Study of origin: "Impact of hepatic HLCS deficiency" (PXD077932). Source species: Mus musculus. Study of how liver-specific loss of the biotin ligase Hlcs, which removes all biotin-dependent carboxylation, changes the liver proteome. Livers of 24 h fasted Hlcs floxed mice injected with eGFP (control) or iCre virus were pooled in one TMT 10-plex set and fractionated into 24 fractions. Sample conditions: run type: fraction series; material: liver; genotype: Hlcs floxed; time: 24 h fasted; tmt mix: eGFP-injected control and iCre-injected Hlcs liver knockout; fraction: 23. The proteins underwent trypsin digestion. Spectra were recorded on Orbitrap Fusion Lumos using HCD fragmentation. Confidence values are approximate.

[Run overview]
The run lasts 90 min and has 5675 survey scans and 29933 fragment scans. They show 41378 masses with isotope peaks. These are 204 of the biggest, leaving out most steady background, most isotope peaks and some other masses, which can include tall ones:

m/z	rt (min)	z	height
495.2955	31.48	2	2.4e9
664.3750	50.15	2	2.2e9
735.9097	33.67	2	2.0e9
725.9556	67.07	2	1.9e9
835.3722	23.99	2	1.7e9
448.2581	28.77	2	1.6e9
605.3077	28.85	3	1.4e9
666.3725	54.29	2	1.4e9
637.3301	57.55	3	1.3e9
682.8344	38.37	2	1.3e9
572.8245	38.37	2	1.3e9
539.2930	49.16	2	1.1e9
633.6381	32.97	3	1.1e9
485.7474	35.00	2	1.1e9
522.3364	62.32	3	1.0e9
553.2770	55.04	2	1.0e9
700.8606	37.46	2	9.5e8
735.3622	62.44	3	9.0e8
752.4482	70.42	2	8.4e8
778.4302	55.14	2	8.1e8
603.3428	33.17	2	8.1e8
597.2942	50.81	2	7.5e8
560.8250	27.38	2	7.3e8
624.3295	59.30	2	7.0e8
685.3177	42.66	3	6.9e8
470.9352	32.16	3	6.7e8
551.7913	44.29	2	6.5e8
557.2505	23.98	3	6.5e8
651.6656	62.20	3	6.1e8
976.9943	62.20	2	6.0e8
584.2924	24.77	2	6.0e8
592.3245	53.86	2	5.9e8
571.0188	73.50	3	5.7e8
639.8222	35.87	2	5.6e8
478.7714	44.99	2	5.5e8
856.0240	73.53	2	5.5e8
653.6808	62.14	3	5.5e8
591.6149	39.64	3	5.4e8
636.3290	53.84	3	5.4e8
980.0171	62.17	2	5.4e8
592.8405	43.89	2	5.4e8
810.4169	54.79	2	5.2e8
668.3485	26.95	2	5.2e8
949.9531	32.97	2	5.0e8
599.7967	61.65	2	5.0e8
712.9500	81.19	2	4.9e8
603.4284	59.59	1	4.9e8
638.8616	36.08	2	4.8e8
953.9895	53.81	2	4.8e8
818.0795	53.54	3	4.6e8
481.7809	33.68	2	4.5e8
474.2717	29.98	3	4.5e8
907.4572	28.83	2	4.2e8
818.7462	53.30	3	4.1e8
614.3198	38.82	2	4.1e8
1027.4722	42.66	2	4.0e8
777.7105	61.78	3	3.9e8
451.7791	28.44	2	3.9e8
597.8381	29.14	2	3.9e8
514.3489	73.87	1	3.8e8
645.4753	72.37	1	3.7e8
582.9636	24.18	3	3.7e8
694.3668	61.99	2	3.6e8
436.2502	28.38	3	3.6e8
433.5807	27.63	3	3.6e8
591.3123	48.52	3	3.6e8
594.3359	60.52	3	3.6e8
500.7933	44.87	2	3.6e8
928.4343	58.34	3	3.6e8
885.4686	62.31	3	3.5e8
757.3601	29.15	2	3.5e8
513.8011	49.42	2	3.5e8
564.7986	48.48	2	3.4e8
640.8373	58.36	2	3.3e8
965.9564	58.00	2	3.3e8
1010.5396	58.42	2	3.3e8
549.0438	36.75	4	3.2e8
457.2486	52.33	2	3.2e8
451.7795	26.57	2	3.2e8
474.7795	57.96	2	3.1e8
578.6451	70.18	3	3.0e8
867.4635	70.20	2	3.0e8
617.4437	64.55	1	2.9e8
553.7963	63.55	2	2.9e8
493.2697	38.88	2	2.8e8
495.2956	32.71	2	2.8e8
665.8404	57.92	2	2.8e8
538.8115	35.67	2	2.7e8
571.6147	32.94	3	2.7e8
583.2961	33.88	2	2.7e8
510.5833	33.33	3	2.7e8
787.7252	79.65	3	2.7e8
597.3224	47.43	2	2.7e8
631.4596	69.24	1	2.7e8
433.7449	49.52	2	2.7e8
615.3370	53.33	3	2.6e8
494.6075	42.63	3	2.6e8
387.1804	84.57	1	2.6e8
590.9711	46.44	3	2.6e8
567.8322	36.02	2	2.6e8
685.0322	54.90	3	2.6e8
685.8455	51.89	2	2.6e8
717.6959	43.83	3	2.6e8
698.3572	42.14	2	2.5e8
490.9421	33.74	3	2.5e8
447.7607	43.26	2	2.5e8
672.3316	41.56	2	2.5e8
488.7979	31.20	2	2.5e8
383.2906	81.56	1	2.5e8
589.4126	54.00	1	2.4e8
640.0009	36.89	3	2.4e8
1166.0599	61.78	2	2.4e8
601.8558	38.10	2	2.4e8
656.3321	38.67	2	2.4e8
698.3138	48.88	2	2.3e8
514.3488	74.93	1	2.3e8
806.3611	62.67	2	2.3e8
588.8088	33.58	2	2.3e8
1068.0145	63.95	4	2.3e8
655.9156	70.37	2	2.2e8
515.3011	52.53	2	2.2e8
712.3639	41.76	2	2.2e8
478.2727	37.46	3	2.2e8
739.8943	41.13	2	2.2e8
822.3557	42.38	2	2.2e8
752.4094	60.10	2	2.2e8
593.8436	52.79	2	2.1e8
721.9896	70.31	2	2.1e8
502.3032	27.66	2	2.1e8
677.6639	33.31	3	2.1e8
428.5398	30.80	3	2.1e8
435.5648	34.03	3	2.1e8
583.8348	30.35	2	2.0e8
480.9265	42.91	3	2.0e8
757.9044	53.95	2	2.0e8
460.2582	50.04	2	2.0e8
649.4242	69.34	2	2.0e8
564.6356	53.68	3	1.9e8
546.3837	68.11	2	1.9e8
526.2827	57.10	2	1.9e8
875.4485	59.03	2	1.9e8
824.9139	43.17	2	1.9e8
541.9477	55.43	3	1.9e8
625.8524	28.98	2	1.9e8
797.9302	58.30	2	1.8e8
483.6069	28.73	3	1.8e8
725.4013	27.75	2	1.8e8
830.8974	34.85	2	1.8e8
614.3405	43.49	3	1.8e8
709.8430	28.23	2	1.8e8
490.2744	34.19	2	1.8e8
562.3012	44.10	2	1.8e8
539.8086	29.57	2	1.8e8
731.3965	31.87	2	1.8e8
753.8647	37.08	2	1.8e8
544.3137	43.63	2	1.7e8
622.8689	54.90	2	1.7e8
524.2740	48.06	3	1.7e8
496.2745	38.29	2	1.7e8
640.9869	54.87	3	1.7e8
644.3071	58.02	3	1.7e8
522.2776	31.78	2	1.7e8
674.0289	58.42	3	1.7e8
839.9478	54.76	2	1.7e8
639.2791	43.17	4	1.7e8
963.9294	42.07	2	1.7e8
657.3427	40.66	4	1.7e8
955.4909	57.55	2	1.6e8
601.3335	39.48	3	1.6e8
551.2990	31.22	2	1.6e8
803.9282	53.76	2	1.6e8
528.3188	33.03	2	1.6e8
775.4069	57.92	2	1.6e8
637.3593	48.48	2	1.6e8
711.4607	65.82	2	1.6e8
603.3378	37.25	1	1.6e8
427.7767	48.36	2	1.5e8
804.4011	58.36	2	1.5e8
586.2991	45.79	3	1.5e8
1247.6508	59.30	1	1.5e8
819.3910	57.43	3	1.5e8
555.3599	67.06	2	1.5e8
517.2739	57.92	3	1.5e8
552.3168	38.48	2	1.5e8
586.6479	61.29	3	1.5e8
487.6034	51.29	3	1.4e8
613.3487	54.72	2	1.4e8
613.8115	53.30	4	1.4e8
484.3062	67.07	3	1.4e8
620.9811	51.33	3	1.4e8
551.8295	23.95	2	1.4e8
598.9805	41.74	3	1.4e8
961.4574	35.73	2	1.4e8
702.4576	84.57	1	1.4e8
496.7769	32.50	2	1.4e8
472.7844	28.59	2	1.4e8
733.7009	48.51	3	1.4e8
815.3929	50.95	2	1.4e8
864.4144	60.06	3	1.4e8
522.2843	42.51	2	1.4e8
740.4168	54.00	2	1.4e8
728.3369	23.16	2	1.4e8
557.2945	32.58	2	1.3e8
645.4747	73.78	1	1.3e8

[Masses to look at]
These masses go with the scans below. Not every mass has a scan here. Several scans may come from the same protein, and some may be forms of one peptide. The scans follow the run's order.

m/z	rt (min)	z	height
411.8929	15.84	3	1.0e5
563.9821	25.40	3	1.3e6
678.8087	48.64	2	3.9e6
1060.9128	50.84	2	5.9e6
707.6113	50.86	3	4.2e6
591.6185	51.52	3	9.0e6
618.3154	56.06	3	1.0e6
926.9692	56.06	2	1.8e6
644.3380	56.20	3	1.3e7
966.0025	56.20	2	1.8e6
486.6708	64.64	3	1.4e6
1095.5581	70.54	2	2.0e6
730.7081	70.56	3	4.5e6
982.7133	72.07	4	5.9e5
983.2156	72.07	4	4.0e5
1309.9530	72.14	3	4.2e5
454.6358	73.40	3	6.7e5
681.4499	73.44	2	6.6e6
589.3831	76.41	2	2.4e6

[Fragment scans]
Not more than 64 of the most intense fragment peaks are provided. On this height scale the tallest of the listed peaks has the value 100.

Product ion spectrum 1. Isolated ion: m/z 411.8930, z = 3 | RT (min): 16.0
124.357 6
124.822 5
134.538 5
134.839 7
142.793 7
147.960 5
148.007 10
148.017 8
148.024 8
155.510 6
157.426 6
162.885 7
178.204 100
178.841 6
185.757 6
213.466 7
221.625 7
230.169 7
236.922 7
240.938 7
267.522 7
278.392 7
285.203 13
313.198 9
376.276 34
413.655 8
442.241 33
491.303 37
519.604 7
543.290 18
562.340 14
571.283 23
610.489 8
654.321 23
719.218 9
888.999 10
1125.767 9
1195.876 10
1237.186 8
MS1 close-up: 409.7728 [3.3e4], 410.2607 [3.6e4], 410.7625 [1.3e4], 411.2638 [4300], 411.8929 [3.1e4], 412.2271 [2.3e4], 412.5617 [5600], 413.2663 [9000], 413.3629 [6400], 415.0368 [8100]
Ranked matches:
* RGVEETADK[TMT6plex] [99%]
Source protein: 17-beta-hydroxysteroid dehydrogenase 13 (Hsd17b13, Q8VCR2)
What each peak is: 491.30 = y2, 376.28 = y1, 442.24 = b4, 654.32 = b6-H2O, 571.28 = b5, 543.29 = a5, 562.34 = y3, 285.20 = a3, 313.20 = b3, 221.63 = b4 2+, 230.17 = tag ion

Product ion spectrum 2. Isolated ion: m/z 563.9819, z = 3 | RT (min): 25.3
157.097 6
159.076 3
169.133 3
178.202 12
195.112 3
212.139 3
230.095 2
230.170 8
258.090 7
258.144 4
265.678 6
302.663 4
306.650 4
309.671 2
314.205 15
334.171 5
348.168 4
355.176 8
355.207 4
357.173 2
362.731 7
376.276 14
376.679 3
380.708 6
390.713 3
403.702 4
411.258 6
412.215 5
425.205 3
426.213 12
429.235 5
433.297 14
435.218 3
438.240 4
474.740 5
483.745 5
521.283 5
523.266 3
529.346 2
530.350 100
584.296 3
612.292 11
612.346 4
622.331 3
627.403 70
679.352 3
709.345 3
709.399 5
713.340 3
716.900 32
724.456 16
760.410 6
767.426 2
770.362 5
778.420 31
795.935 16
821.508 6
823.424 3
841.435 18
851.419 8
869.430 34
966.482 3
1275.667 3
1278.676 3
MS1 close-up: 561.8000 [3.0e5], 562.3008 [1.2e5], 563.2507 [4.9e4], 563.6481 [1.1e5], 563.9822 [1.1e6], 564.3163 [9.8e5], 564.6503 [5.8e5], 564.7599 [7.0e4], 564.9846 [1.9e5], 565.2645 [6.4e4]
Ranked matches:
* VGTPTRPC[Carbamidomethyl]PPPPGK[TMT6plex] [99%]
Source protein: Epidermal growth factor receptor substrate 15 (Eps15, P42567)
What each peak is: 530.35 = y3, 627.40 = y4, 869.43 = b8, 716.90 = y11 2+, 841.44 = a8, 795.94 = y13 2+, 724.46 = y5, 314.21 = y4 2+, 433.30 = y2, 376.28 = y1, 426.21 = b8-H2O 2+, 612.29 = internal PTRPC[Carbamidomethyl], 851.42 = b8-H2O, 230.17 = tag ion, 362.73 = y5 2+, 258.09 = internal PC[Carbamidomethyl], 821.51 = y6, 265.68 = y3 2+, 157.10 = b2, 411.26 = y6 2+, 483.75 = b9 2+, 474.74 = b9-H2O 2+, 709.40 = b7, 612.35 = b6, 355.21 = b7 2+, 258.14 = b3, 709.35 = internal PTRPC[Carbamidomethyl]P, 435.22 = b8 2+, 966.48 = b9, 523.27 = b10-H2O 2+, 195.11 = internal PP, 159.08 = internal GT, 230.10 = internal PC[Carbamidomethyl]-CO, 767.43 = y12 2+

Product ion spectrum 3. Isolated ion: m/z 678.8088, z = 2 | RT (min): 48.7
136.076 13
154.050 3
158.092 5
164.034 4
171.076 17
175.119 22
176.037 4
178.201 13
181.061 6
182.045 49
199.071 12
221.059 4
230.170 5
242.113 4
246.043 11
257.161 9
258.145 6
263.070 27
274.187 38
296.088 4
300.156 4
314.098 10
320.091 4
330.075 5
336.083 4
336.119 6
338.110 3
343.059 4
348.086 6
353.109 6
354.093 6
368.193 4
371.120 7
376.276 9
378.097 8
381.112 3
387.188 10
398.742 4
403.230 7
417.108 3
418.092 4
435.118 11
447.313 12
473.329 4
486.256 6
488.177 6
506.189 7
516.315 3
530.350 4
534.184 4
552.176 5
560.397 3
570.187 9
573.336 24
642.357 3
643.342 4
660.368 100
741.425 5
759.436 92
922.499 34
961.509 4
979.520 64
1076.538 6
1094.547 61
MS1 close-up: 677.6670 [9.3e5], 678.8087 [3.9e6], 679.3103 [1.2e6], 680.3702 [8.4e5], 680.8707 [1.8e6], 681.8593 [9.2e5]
Ranked matches:
* DM[Oxidation]DGYVSGLEVR [99%]
Source protein: Epidermal growth factor receptor substrate 15 (Eps15, P42567)
What each peak is: 660.37 = y6, 759.44 = y7, 979.52 = y9, 1094.55 = y10, 274.19 = y2, 922.50 = y8, 263.07 = b2, 573.34 = y5, 175.12 = y1, 136.08 = Y immonium, 199.07 = b2-CH4SO, 435.12 = b4, 314.10 = b3-CH4SO, 387.19 = internal SGLE, 257.16 = y2-NH3, 378.10 = b3, 403.23 = y3, 371.12 = b4-CH4SO, 336.12 = internal DGY, 1076.54 = y10-H2O, 258.15 = internal SGL, 158.09 = y1-NH3, 741.43 = y7-H2O, 643.34 = y6-NH3, 534.18 = b5-CH4SO, 300.16 = internal GLE, 961.51 = y9-H2O, 320.09 = internal M[Oxidation]DG, 516.32 = y4, 417.11 = b4-H2O, 642.36 = y6-H2O

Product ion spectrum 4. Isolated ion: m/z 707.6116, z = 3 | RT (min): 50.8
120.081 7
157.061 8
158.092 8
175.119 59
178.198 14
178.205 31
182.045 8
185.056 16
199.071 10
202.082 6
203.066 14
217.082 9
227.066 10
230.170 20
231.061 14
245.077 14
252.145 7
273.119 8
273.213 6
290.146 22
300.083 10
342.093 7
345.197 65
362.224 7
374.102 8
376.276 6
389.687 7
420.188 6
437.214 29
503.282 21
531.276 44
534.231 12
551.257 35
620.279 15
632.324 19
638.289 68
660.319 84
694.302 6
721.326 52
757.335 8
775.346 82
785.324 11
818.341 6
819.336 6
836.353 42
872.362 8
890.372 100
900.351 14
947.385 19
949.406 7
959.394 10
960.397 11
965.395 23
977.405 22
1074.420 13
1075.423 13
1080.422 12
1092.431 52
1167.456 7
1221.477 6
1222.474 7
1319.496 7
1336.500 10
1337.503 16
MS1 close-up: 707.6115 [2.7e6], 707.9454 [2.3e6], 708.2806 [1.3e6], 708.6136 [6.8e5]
Ranked matches:
* [TMT6plex]-DWEDDSDEDM[Oxidation]SNFDR [99%]
Source protein: Prostaglandin E synthase 3 (Ptges3, Q9R0Q7)
What each peak is: 890.37 = b5, 660.32 = b3, 775.35 = b4, 638.29 = y5, 345.20 = b1, 175.12 = y1, 1092.43 = b7, 721.33 = y6-CH4SO, 531.28 = b2, 836.35 = y7-CH4SO, 551.26 = y4, 437.21 = y3, 965.40 = y8-CH4SO, 977.41 = b6, 290.15 = y2, 503.28 = a2, 230.17 = tag ion, 632.32 = a3, 185.06 = internal DS-H2O, 1337.50 = b9 iso1, 620.28 = y5-H2O, 231.06 = internal DD, 245.08 = internal ED, 203.07 = internal DS, 900.35 = y7, 1075.42 = b7-H2O iso1, 1074.42 = b7-H2O, 1080.42 = y9-CH4SO, 534.23 = y4-NH3, 785.32 = y6, 960.40 = b6-H2O iso1, 959.39 = b6-H2O, 1336.50 = b9, 227.07 = internal ED-H2O, 217.08 = internal ED-CO, 872.36 = b5-H2O, 273.12 = y2-NH3, 158.09 = y1-NH3, 757.34 = b4-H2O, 1222.47 = b8 iso1, 120.08 = F immonium, 1167.46 = y10-CH4SO, 949.41 = a6, 1221.48 = b8, 202.08 = internal SN, 420.19 = y3-NH3

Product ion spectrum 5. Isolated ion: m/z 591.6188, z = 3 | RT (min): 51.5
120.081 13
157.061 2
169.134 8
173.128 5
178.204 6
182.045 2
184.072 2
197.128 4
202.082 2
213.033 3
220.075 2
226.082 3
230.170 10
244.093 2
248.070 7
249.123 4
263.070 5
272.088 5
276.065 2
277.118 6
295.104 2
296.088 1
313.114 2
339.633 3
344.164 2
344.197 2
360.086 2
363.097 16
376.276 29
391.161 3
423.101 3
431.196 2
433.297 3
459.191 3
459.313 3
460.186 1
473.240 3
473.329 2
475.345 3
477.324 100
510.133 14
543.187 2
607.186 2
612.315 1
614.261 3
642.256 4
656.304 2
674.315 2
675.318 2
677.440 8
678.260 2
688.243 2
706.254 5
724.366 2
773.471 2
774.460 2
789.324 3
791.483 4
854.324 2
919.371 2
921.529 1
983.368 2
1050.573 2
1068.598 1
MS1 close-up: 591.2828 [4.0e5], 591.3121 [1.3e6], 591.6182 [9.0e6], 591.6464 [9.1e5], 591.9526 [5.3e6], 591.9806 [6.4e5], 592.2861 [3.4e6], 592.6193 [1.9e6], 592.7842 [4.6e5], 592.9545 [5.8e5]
Ranked matches: unidentified

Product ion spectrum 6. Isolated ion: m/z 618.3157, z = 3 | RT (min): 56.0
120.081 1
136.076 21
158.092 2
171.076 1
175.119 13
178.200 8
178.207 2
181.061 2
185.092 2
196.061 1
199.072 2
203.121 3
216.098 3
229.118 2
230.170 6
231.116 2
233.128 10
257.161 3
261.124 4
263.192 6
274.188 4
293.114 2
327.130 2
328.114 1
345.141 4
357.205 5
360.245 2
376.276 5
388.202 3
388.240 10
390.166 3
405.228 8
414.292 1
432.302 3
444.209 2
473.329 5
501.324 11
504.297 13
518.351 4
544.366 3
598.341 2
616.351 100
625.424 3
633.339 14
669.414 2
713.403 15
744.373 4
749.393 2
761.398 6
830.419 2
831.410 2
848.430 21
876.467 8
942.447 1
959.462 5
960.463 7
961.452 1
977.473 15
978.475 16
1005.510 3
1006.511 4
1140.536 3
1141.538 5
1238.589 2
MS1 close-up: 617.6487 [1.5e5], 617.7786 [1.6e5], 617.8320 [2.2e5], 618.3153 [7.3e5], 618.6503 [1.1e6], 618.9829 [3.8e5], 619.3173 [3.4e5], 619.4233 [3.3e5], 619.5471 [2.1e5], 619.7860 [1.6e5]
Ranked matches:
* [TMT6plex]-GTLDPYESQEVMVR [99%]
Source protein: Platelet-activating factor acetylhydrolase 2, cytoplasmic (Pafah2, Q8VDG7)
What each peak is: 616.35 = b4, 848.43 = y7, 136.08 = Y immonium, 978.48 = y8 iso1, 977.47 = y8, 713.40 = b5, 633.34 = y5, 175.12 = y1, 504.30 = y4, 501.32 = b3, 233.13 = internal PY-CO, 388.24 = b2, 405.23 = y3, 876.47 = b6, 761.40 = y6, 230.17 = tag ion, 473.33 = a3, 959.46 = y8-H2O, 744.37 = y6-NH3, 1006.51 = b7 iso1, 261.12 = internal PY, 345.14 = internal ESQ, 274.19 = y2, 1005.51 = b7, 1140.54 = y9, 216.10 = internal SQ, 390.17 = internal PYE, 388.20 = y3-NH3, 257.16 = y2-NH3, 203.12 = internal VM-CO, 231.12 = internal VM, 229.12 = internal LD, 293.11 = internal YE, 831.41 = y7-NH3, 327.13 = internal ESQ-H2O, 444.21 = internal SQEV, 360.25 = a2, 598.34 = b4-H2O, 158.09 = y1-NH3, 830.42 = y7-H2O

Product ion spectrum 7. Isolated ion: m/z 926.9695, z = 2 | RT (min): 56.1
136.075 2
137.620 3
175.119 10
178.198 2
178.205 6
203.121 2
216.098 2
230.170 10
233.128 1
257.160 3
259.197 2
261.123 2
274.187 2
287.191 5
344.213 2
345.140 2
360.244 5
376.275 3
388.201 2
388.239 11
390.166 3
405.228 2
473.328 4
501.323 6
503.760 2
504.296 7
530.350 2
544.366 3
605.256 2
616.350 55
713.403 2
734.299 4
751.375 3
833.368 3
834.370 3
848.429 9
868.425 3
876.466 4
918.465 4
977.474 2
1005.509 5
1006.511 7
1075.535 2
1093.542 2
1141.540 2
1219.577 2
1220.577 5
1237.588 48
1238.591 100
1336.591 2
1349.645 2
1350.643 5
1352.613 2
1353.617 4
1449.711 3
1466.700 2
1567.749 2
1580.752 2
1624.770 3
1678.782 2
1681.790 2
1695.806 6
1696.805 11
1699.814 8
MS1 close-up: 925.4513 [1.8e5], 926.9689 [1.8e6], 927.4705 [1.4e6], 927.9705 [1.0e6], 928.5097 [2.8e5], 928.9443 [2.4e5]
The same neutral mass as scan 6, in a different charge state and at about the same time. The peaks in common include scan 6's b6, b7, y1, y2, y3, y4, y7 and y8.
Ranked matches:
* [TMT6plex]-GTLDPYESQEVMVR [99%]
Source protein: Platelet-activating factor acetylhydrolase 2, cytoplasmic (Pafah2, Q8VDG7)
What each peak is: 616.35 = b4, 1237.59 = y10, 388.24 = b2, 230.17 = tag ion, 175.12 = y1, 848.43 = y7, 504.30 = y4, 1006.51 = b7 iso1, 501.32 = b3, 287.19 = b1, 1005.51 = b7, 360.24 = a2, 876.47 = b6, 734.30 = internal PYESQE, 473.33 = a3, 390.17 = internal PYE, 257.16 = y2-NH3, 713.40 = b5, 136.08 = Y immonium, 345.14 = internal ESQ, 261.12 = internal PY, 388.20 = y3-NH3, 405.23 = y3, 1352.61 = y11, 1349.65 = b10, 274.19 = y2, 605.26 = internal PYESQ, 1219.58 = y10-H2O, 977.47 = y8, 259.20 = a1, 216.10 = internal SQ, 233.13 = internal PY-CO

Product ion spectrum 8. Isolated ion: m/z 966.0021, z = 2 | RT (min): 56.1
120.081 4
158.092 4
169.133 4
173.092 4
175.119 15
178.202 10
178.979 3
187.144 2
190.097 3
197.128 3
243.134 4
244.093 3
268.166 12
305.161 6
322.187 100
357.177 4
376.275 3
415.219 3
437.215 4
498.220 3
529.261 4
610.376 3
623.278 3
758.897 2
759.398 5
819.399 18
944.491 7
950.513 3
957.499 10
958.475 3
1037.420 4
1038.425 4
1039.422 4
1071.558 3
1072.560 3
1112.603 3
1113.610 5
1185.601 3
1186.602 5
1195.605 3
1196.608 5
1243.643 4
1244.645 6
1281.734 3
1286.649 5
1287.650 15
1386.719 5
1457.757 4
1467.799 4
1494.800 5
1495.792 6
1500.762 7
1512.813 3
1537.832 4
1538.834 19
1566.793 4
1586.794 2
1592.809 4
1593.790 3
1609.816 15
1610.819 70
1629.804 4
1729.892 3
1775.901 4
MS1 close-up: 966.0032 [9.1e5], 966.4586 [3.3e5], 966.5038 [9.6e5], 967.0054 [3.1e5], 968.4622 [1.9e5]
Ranked matches:
* ATLENVTNLRPVGEDFR [99%]
Source protein: CXXC motif containing zinc binding protein (Czib, Q8BHG2)
What each peak is: 322.19 = y2, 819.40 = y7, 175.12 = y1, 1609.82 = b15, 268.17 = b3-H2O, 305.16 = y2-NH3, 1495.79 = b14 iso1, 1494.80 = b14, 1286.65 = y11-NH3, 169.13 = internal PV-CO, 120.08 = F immonium, 173.09 = b2, 243.13 = internal LE, 158.09 = y1-NH3, 437.22 = y3, 529.26 = b5, 357.18 = internal LEN, 1072.56 = y9-NH3 iso1, 197.13 = internal PV, 958.48 = y8-NH3, 1185.60 = y10-NH3, 1112.60 = b10, 1071.56 = y9-NH3, 498.22 = internal PVGED, 415.22 = b4, 244.09 = internal EN, 623.28 = y5, 758.90 = y13 2+

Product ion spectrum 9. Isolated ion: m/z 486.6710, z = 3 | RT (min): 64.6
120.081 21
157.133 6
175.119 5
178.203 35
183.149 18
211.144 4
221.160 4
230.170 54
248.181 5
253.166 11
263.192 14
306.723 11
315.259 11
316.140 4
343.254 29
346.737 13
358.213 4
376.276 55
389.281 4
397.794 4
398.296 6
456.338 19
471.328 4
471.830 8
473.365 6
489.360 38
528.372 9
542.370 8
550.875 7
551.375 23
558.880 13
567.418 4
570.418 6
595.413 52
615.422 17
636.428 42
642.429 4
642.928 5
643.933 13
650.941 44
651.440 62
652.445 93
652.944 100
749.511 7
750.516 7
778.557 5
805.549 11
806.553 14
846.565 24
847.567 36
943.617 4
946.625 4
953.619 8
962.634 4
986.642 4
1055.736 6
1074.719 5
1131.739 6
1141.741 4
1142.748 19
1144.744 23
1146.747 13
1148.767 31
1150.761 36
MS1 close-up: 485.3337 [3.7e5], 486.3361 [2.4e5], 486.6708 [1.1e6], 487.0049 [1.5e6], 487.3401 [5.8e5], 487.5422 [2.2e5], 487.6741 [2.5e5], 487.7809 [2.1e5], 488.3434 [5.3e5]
Ranked matches:
* [TMT6plex]-IIRPIFLK[TMT6plex] [50%]
* [TMT6plex]-LLRPLFIK[TMT6plex] [50%]
I/L variants: identical fragment masses.
Source protein: Mucin 16 (Muc16, A0A140LJ72)
What each peak is, taking the likeliest candidate: 376.28 = y1, 230.17 = tag ion, 595.41 = b3-NH3, 636.43 = y3, 489.36 = y2, 343.25 = b1, 846.57 = y5, 120.08 = F immonium, 456.34 = b2, 346.74 = b4-NH3 2+, 805.55 = b5-NH3, 306.72 = b3 2+, 315.26 = a1, 749.51 = y4, 358.21 = internal PIF

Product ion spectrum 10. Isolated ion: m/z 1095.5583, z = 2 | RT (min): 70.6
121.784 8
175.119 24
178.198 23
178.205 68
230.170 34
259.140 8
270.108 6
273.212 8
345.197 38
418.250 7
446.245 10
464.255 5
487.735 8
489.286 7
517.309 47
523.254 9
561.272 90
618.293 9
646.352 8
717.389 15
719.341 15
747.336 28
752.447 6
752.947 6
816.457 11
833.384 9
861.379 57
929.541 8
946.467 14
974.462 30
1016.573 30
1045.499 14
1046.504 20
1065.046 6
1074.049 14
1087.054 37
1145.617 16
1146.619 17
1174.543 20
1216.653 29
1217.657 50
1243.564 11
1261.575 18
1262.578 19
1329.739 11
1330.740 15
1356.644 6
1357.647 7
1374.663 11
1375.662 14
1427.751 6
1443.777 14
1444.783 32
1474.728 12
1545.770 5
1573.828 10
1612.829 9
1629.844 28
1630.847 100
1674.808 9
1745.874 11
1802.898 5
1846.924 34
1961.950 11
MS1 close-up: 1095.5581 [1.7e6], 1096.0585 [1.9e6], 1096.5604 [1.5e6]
Ranked matches:
* [TMT6plex]-DTN[Deamidated]GENIAESLVAEGLATR [99%]
Source protein: Staphylococcal nuclease domain-containing protein 1 (Snd1, Q78PY7)
What each peak is: 561.27 = b3, 861.38 = b6, 517.31 = y5, 345.20 = b1, 1087.05 = precursor-NH3 2+, 230.17 = tag ion, 1016.57 = y10, 974.46 = b7, 1216.65 = y12, 747.34 = b5, 1629.84 = y16, 175.12 = y1, 1174.54 = b9, 1262.58 = b10 iso1, 1261.58 = b10, 1146.62 = y11 iso1, 1145.62 = y11, 719.34 = a5, 717.39 = y7, 1330.74 = y13 iso1, 1045.50 = b8, 1443.78 = y14, 946.47 = a7, 1375.66 = b11 iso1, 1329.74 = y13, 1243.56 = b10-H2O, 1374.66 = b11, 816.46 = y8, 446.25 = b2, 618.29 = b4, 833.38 = a6, 1612.83 = y16-NH3, 929.54 = y9, 646.35 = y6, 259.14 = y2-NH3, 418.25 = a2, 1357.65 = b11-H2O iso1, 1356.64 = b11-H2O

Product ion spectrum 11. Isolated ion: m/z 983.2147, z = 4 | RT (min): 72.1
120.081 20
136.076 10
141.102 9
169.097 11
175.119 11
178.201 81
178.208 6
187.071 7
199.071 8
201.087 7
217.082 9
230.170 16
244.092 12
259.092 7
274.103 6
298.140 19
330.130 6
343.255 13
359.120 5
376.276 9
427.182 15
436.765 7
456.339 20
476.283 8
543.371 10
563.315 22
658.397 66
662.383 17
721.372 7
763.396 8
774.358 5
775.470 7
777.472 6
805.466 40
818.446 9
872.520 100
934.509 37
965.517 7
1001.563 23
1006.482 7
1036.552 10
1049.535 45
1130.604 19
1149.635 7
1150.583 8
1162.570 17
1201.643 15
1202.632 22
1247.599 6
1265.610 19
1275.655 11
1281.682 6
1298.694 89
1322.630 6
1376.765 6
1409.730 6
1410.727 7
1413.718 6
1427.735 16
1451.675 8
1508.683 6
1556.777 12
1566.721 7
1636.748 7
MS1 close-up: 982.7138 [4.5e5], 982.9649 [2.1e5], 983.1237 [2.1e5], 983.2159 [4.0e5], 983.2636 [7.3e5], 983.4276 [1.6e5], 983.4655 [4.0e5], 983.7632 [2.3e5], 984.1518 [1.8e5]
Ranked matches:
* [TMT6plex]-LISDFEDTDGEGGAYTDNELEEPAEEPLVSSITR as its M+2 isotope [95%]
Source protein: Tight junction protein 2 (Tjp2, Q9Z0U1)
What each peak is: 872.52 = y8, 1298.69 = y12, 658.40 = b4, 1049.54 = b7, 805.47 = b5, 934.51 = b6, 1001.56 = y9, 563.32 = y5, 456.34 = b2, 120.08 = F immonium, 298.14 = internal EPA, 1130.60 = y10, 1265.61 = b9, 662.38 = y6, 1427.74 = y13, 230.17 = tag ion, 1201.64 = y11, 427.18 = internal EEPA, 343.26 = b1, 244.09 = internal NE, 1556.78 = y14, 175.12 = y1, 169.10 = internal PA, 136.08 = Y immonium, 543.37 = b3, 217.08 = internal DT, 141.10 = internal PA-CO, 1150.58 = b8, 1451.68 = b11, 199.07 = internal DT-H2O, 476.28 = y4, 1410.73 = y13-H2O iso1, 775.47 = y7, 259.09 = internal EE, 187.07 = internal GE, 201.09 = internal AE, 436.77 = y8 2+, 1636.75 = b14, 1508.68 = b12, 1322.63 = b10, 274.10 = internal TDG, 1247.60 = b9-H2O, 330.13 = internal AEE, 777.47 = a5, 1409.73 = y13-H2O, 359.12 = internal DNE

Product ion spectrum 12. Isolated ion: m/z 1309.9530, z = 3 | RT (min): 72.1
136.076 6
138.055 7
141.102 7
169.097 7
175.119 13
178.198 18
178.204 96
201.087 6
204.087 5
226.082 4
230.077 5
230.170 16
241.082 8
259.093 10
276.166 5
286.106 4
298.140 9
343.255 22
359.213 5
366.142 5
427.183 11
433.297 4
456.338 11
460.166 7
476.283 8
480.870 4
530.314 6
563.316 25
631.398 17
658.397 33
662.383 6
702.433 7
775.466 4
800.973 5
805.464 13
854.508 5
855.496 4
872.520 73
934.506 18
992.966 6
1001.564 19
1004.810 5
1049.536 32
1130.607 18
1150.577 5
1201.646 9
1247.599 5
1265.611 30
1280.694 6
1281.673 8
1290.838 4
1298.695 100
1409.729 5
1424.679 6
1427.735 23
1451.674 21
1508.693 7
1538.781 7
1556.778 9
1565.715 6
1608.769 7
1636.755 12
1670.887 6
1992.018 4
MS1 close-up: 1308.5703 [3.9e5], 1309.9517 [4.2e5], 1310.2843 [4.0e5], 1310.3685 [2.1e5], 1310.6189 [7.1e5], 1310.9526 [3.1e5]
Ranked matches:
* [TMT6plex]-LISDFEDTDGEGGAYTDNELEEPAEEPLVSSITR [99%]
Source protein: Tight junction protein 2 (Tjp2, Q9Z0U1)
What each peak is: 1298.70 = y12, 872.52 = y8, 658.40 = b4, 1049.54 = b7, 1265.61 = b9, 563.32 = y5, 1427.74 = y13, 343.26 = b1, 1451.67 = b11, 1001.56 = y9, 934.51 = b6, 1130.61 = y10, 230.17 = tag ion, 175.12 = y1, 805.46 = b5, 1636.76 = b14, 456.34 = b2, 427.18 = internal EEPA, 259.09 = internal EE, 298.14 = internal EPA, 1556.78 = y14, 1201.65 = y11, 476.28 = y4, 1281.67 = y12-NH3, 241.08 = internal EE-H2O, 460.17 = internal TDNE, 169.10 = internal PA, 141.10 = internal PA-CO, 1508.69 = b12, 1538.78 = y14-H2O, 1608.77 = a14, 662.38 = y6, 1565.72 = b13, 1280.69 = y12-H2O, 136.08 = Y immonium, 201.09 = internal AE, 1150.58 = b8, 230.08 = internal DN, 1409.73 = y13-H2O, 1247.60 = b9-H2O, 854.51 = y8-H2O, 276.17 = y2, 855.50 = y8-NH3, 775.47 = y7

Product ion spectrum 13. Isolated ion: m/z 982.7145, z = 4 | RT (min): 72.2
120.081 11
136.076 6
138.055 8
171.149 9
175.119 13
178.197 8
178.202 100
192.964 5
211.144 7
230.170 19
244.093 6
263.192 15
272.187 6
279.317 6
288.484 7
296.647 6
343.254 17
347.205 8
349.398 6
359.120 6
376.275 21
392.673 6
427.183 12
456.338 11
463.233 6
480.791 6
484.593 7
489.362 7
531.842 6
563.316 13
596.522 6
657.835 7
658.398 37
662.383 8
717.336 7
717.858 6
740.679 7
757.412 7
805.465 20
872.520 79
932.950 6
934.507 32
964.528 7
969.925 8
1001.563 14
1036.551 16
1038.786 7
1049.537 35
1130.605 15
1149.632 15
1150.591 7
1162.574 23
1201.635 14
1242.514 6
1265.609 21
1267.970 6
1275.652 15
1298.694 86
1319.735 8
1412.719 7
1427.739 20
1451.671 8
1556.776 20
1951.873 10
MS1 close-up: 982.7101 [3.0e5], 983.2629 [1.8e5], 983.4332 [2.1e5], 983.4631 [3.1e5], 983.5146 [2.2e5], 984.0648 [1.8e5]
Same neutral mass as scan 12, in a different charge state and at about the same time. Shared peaks include that scan's y6, y8, y9, y10, y11, y12, y13 and y14.
Ranked matches:
* [TMT6plex]-LISDFEDTDGEGGAYTDNELEEPAEEPLVSSITR [99%]
Source protein: Tight junction protein 2 (Tjp2, Q9Z0U1)
What each peak is: 1298.69 = y12, 872.52 = y8, 658.40 = b4, 1049.54 = b7, 934.51 = b6, 1265.61 = b9, 805.47 = b5, 1556.78 = y14, 1427.74 = y13, 230.17 = tag ion, 343.25 = b1, 1130.61 = y10, 1001.56 = y9, 1201.64 = y11, 563.32 = y5, 175.12 = y1, 427.18 = internal EEPA, 120.08 = F immonium, 456.34 = b2, 662.38 = y6, 1451.67 = b11, 211.14 = internal PL, 1150.59 = b8, 359.12 = internal DNE, 244.09 = internal NE, 136.08 = Y immonium

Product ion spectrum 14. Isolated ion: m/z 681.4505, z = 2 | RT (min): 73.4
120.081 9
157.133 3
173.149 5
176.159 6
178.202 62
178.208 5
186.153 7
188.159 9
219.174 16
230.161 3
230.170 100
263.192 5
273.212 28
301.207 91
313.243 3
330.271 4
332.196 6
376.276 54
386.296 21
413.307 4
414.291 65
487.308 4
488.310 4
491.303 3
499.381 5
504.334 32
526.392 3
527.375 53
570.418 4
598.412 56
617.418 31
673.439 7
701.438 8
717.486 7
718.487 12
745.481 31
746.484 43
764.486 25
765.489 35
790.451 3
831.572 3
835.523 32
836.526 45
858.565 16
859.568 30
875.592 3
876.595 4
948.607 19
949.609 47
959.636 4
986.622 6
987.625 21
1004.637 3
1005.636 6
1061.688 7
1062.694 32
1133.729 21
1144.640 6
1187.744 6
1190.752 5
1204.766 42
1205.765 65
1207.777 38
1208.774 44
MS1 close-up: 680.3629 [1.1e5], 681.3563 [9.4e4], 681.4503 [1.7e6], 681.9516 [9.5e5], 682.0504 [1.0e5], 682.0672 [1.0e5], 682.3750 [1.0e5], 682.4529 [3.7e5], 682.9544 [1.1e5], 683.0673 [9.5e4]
Ranked matches:
* [TMT6plex]-AILAFLQK[TMT6plex] [99%]
Source protein: Platelet-activating factor acetylhydrolase 2, cytoplasmic (Pafah2, Q8VDG7)
What each peak is: 230.17 = tag ion, 301.21 = b1, 414.29 = b2, 598.41 = b4, 376.28 = y1, 527.38 = b3, 504.33 = y2, 835.52 = y5, 745.48 = b5, 617.42 = y3, 273.21 = a1, 764.49 = y4, 386.30 = a2, 948.61 = y6, 858.57 = b6, 120.08 = F immonium, 717.49 = a5, 1061.69 = y7, 986.62 = b7, 332.20 = internal LAF, 499.38 = a3, 487.31 = y2-NH3, 570.42 = a4

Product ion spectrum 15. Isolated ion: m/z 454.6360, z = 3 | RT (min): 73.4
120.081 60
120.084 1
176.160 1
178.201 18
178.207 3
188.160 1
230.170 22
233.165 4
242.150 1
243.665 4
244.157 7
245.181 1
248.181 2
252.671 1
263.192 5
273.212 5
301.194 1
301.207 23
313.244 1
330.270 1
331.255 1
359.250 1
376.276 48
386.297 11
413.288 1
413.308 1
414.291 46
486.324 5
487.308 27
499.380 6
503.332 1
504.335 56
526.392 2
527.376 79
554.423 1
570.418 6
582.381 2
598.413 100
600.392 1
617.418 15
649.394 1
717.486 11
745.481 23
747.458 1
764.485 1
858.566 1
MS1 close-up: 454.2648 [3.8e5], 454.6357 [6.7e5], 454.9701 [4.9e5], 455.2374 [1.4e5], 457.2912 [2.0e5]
The same neutral mass as scan 14, at another charge and at about the same time. Shared peaks include scan 14's b3, b4, b5, b6, y1, y2, y3 and y4.
Ranked matches:
* [TMT6plex]-AILAFLQK[TMT6plex] [99%]
Source protein: Platelet-activating factor acetylhydrolase 2, cytoplasmic (Pafah2, Q8VDG7)
What each peak is: 598.41 = b4, 527.38 = b3, 120.08 = F immonium, 504.34 = y2, 376.28 = y1, 414.29 = b2, 487.31 = y2-NH3, 301.21 = b1, 745.48 = b5, 230.17 = tag ion, 617.42 = y3, 717.49 = a5, 386.30 = a2, 244.16 = y2-NH3 2+, 570.42 = a4, 499.38 = a3, 486.32 = y2-H2O, 273.21 = a1, 600.39 = y3-NH3, 764.49 = y4, 359.25 = y1-NH3, 242.15 = internal LQ, 252.67 = y2 2+, 747.46 = y4-NH3, 858.57 = b6

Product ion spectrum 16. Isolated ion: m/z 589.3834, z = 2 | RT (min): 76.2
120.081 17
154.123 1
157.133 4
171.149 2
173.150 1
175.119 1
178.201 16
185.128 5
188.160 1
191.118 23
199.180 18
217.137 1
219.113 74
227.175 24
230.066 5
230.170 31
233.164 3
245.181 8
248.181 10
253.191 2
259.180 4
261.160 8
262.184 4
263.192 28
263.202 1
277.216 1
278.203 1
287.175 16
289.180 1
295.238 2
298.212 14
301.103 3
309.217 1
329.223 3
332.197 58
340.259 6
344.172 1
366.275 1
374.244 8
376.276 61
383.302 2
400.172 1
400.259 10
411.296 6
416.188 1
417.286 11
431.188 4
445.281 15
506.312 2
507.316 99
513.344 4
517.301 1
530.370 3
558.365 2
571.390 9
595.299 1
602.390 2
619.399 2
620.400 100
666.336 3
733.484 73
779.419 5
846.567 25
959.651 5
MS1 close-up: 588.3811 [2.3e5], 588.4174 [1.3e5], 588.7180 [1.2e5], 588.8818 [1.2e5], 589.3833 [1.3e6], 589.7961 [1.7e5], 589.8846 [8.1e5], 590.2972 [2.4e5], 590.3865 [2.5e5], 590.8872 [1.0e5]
Ranked matches:
* FALLLLMK[TMT6plex] [99%]
Source protein: Cytochrome P450 2C40 (Cyp2c40, P56657)
What each peak is: 620.40 = y3, 507.32 = y2, 219.11 = b2, 733.48 = y4, 376.28 = y1, 332.20 = b3, 230.17 = tag ion, 846.57 = y5, 227.18 = internal LL, 191.12 = a2, 199.18 = internal LL-CO, 120.08 = F immonium, 445.28 = b4, 298.21 = internal ALL, 417.29 = a4, 340.26 = internal LLL, 411.30 = internal ALLL, 185.13 = internal AL, 959.65 = y6, 157.13 = internal AL-CO, 530.37 = a5, 558.37 = b5, 602.39 = y3-H2O

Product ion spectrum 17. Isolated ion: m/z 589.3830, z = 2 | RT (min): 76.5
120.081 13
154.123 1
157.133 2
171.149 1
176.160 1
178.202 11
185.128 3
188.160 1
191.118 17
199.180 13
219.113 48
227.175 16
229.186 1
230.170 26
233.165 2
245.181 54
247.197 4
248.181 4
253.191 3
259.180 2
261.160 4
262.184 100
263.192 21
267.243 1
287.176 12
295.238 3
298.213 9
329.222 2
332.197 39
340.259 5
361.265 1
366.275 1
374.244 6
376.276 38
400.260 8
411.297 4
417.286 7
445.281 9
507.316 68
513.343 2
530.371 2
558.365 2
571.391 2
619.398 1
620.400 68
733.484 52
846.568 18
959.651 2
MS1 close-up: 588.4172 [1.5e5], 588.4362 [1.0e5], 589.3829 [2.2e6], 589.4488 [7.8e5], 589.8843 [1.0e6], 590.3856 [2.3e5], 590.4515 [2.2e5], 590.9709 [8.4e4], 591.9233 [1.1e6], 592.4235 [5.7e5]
The same precursor as scan 16 and at about the same time. Recurring here: that scan's b4, b5, y1, y2, y3, y4, y5 and y6.
Ranked matches:
* FALLLLMK[TMT6plex] [99%]
Source protein: Cytochrome P450 2C40 (Cyp2c40, P56657)
What each peak is: 507.32 = y2, 620.40 = y3, 733.48 = y4, 219.11 = b2, 332.20 = b3, 376.28 = y1, 230.17 = tag ion, 846.57 = y5, 191.12 = a2, 227.18 = internal LL, 199.18 = internal LL-CO, 120.08 = F immonium, 298.21 = internal ALL, 445.28 = b4, 417.29 = a4, 340.26 = internal LLL, 411.30 = internal ALLL, 185.13 = internal AL, 530.37 = a5, 959.65 = y6, 157.13 = internal AL-CO, 558.37 = b5

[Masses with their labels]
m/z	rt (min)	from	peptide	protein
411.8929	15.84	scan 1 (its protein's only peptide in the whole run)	RGVEETADK[TMT6plex]	Hsd17b13 (rests on one peptide)
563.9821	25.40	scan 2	VGTPTRPC[Carbamidomethyl]PPPPGK[TMT6plex]	Eps15
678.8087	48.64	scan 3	DM[Oxidation]DGYVSGLEVR	Eps15
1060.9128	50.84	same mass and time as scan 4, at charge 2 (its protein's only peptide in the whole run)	[TMT6plex]-DWEDDSDEDM[Oxidation]SNFDR	Ptges3 (rests on one peptide)
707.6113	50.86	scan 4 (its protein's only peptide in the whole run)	[TMT6plex]-DWEDDSDEDM[Oxidation]SNFDR	Ptges3 (rests on one peptide)
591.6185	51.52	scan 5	no label	-
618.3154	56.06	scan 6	[TMT6plex]-GTLDPYESQEVMVR	Pafah2
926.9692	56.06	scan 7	[TMT6plex]-GTLDPYESQEVMVR	Pafah2
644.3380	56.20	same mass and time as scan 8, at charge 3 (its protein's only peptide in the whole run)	ATLENVTNLRPVGEDFR	Czib (rests on one peptide)
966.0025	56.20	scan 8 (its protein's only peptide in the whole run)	ATLENVTNLRPVGEDFR	Czib (rests on one peptide)
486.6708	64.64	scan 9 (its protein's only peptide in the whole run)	[TMT6plex]-IIRPIFLK[TMT6plex] (I or L uncertain)	Muc16 (rests on one peptide)
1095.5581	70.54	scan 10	[TMT6plex]-DTN[Deamidated]GENIAESLVAEGLATR	Snd1
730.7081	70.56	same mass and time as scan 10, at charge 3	[TMT6plex]-DTN[Deamidated]GENIAESLVAEGLATR	Snd1
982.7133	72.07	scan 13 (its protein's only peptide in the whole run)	[TMT6plex]-LISDFEDTDGEGGAYTDNELEEPAEEPLVSSITR	Tjp2 (rests on one peptide)
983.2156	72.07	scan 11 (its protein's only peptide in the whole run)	[TMT6plex]-LISDFEDTDGEGGAYTDNELEEPAEEPLVSSITR as its M+2 isotope	Tjp2 (rests on one peptide)
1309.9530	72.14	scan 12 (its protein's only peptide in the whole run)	[TMT6plex]-LISDFEDTDGEGGAYTDNELEEPAEEPLVSSITR	Tjp2 (rests on one peptide)
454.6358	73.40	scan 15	[TMT6plex]-AILAFLQK[TMT6plex]	Pafah2
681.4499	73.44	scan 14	[TMT6plex]-AILAFLQK[TMT6plex]	Pafah2
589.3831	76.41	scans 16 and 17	FALLLLMK[TMT6plex]	Cyp2c40

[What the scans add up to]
- Scans 2 and 3: 2 peptides of Epidermal growth factor receptor substrate 15 (Eps15, P42567). These scans cover residues 238-249 and 777-790 of its 897 residues.
- Scans 6, 7, 14 and 15: 2 peptides of Platelet-activating factor acetylhydrolase 2, cytoplasmic (Pafah2, Q8VDG7). These scans cover residues 336-357 of its 390 residues.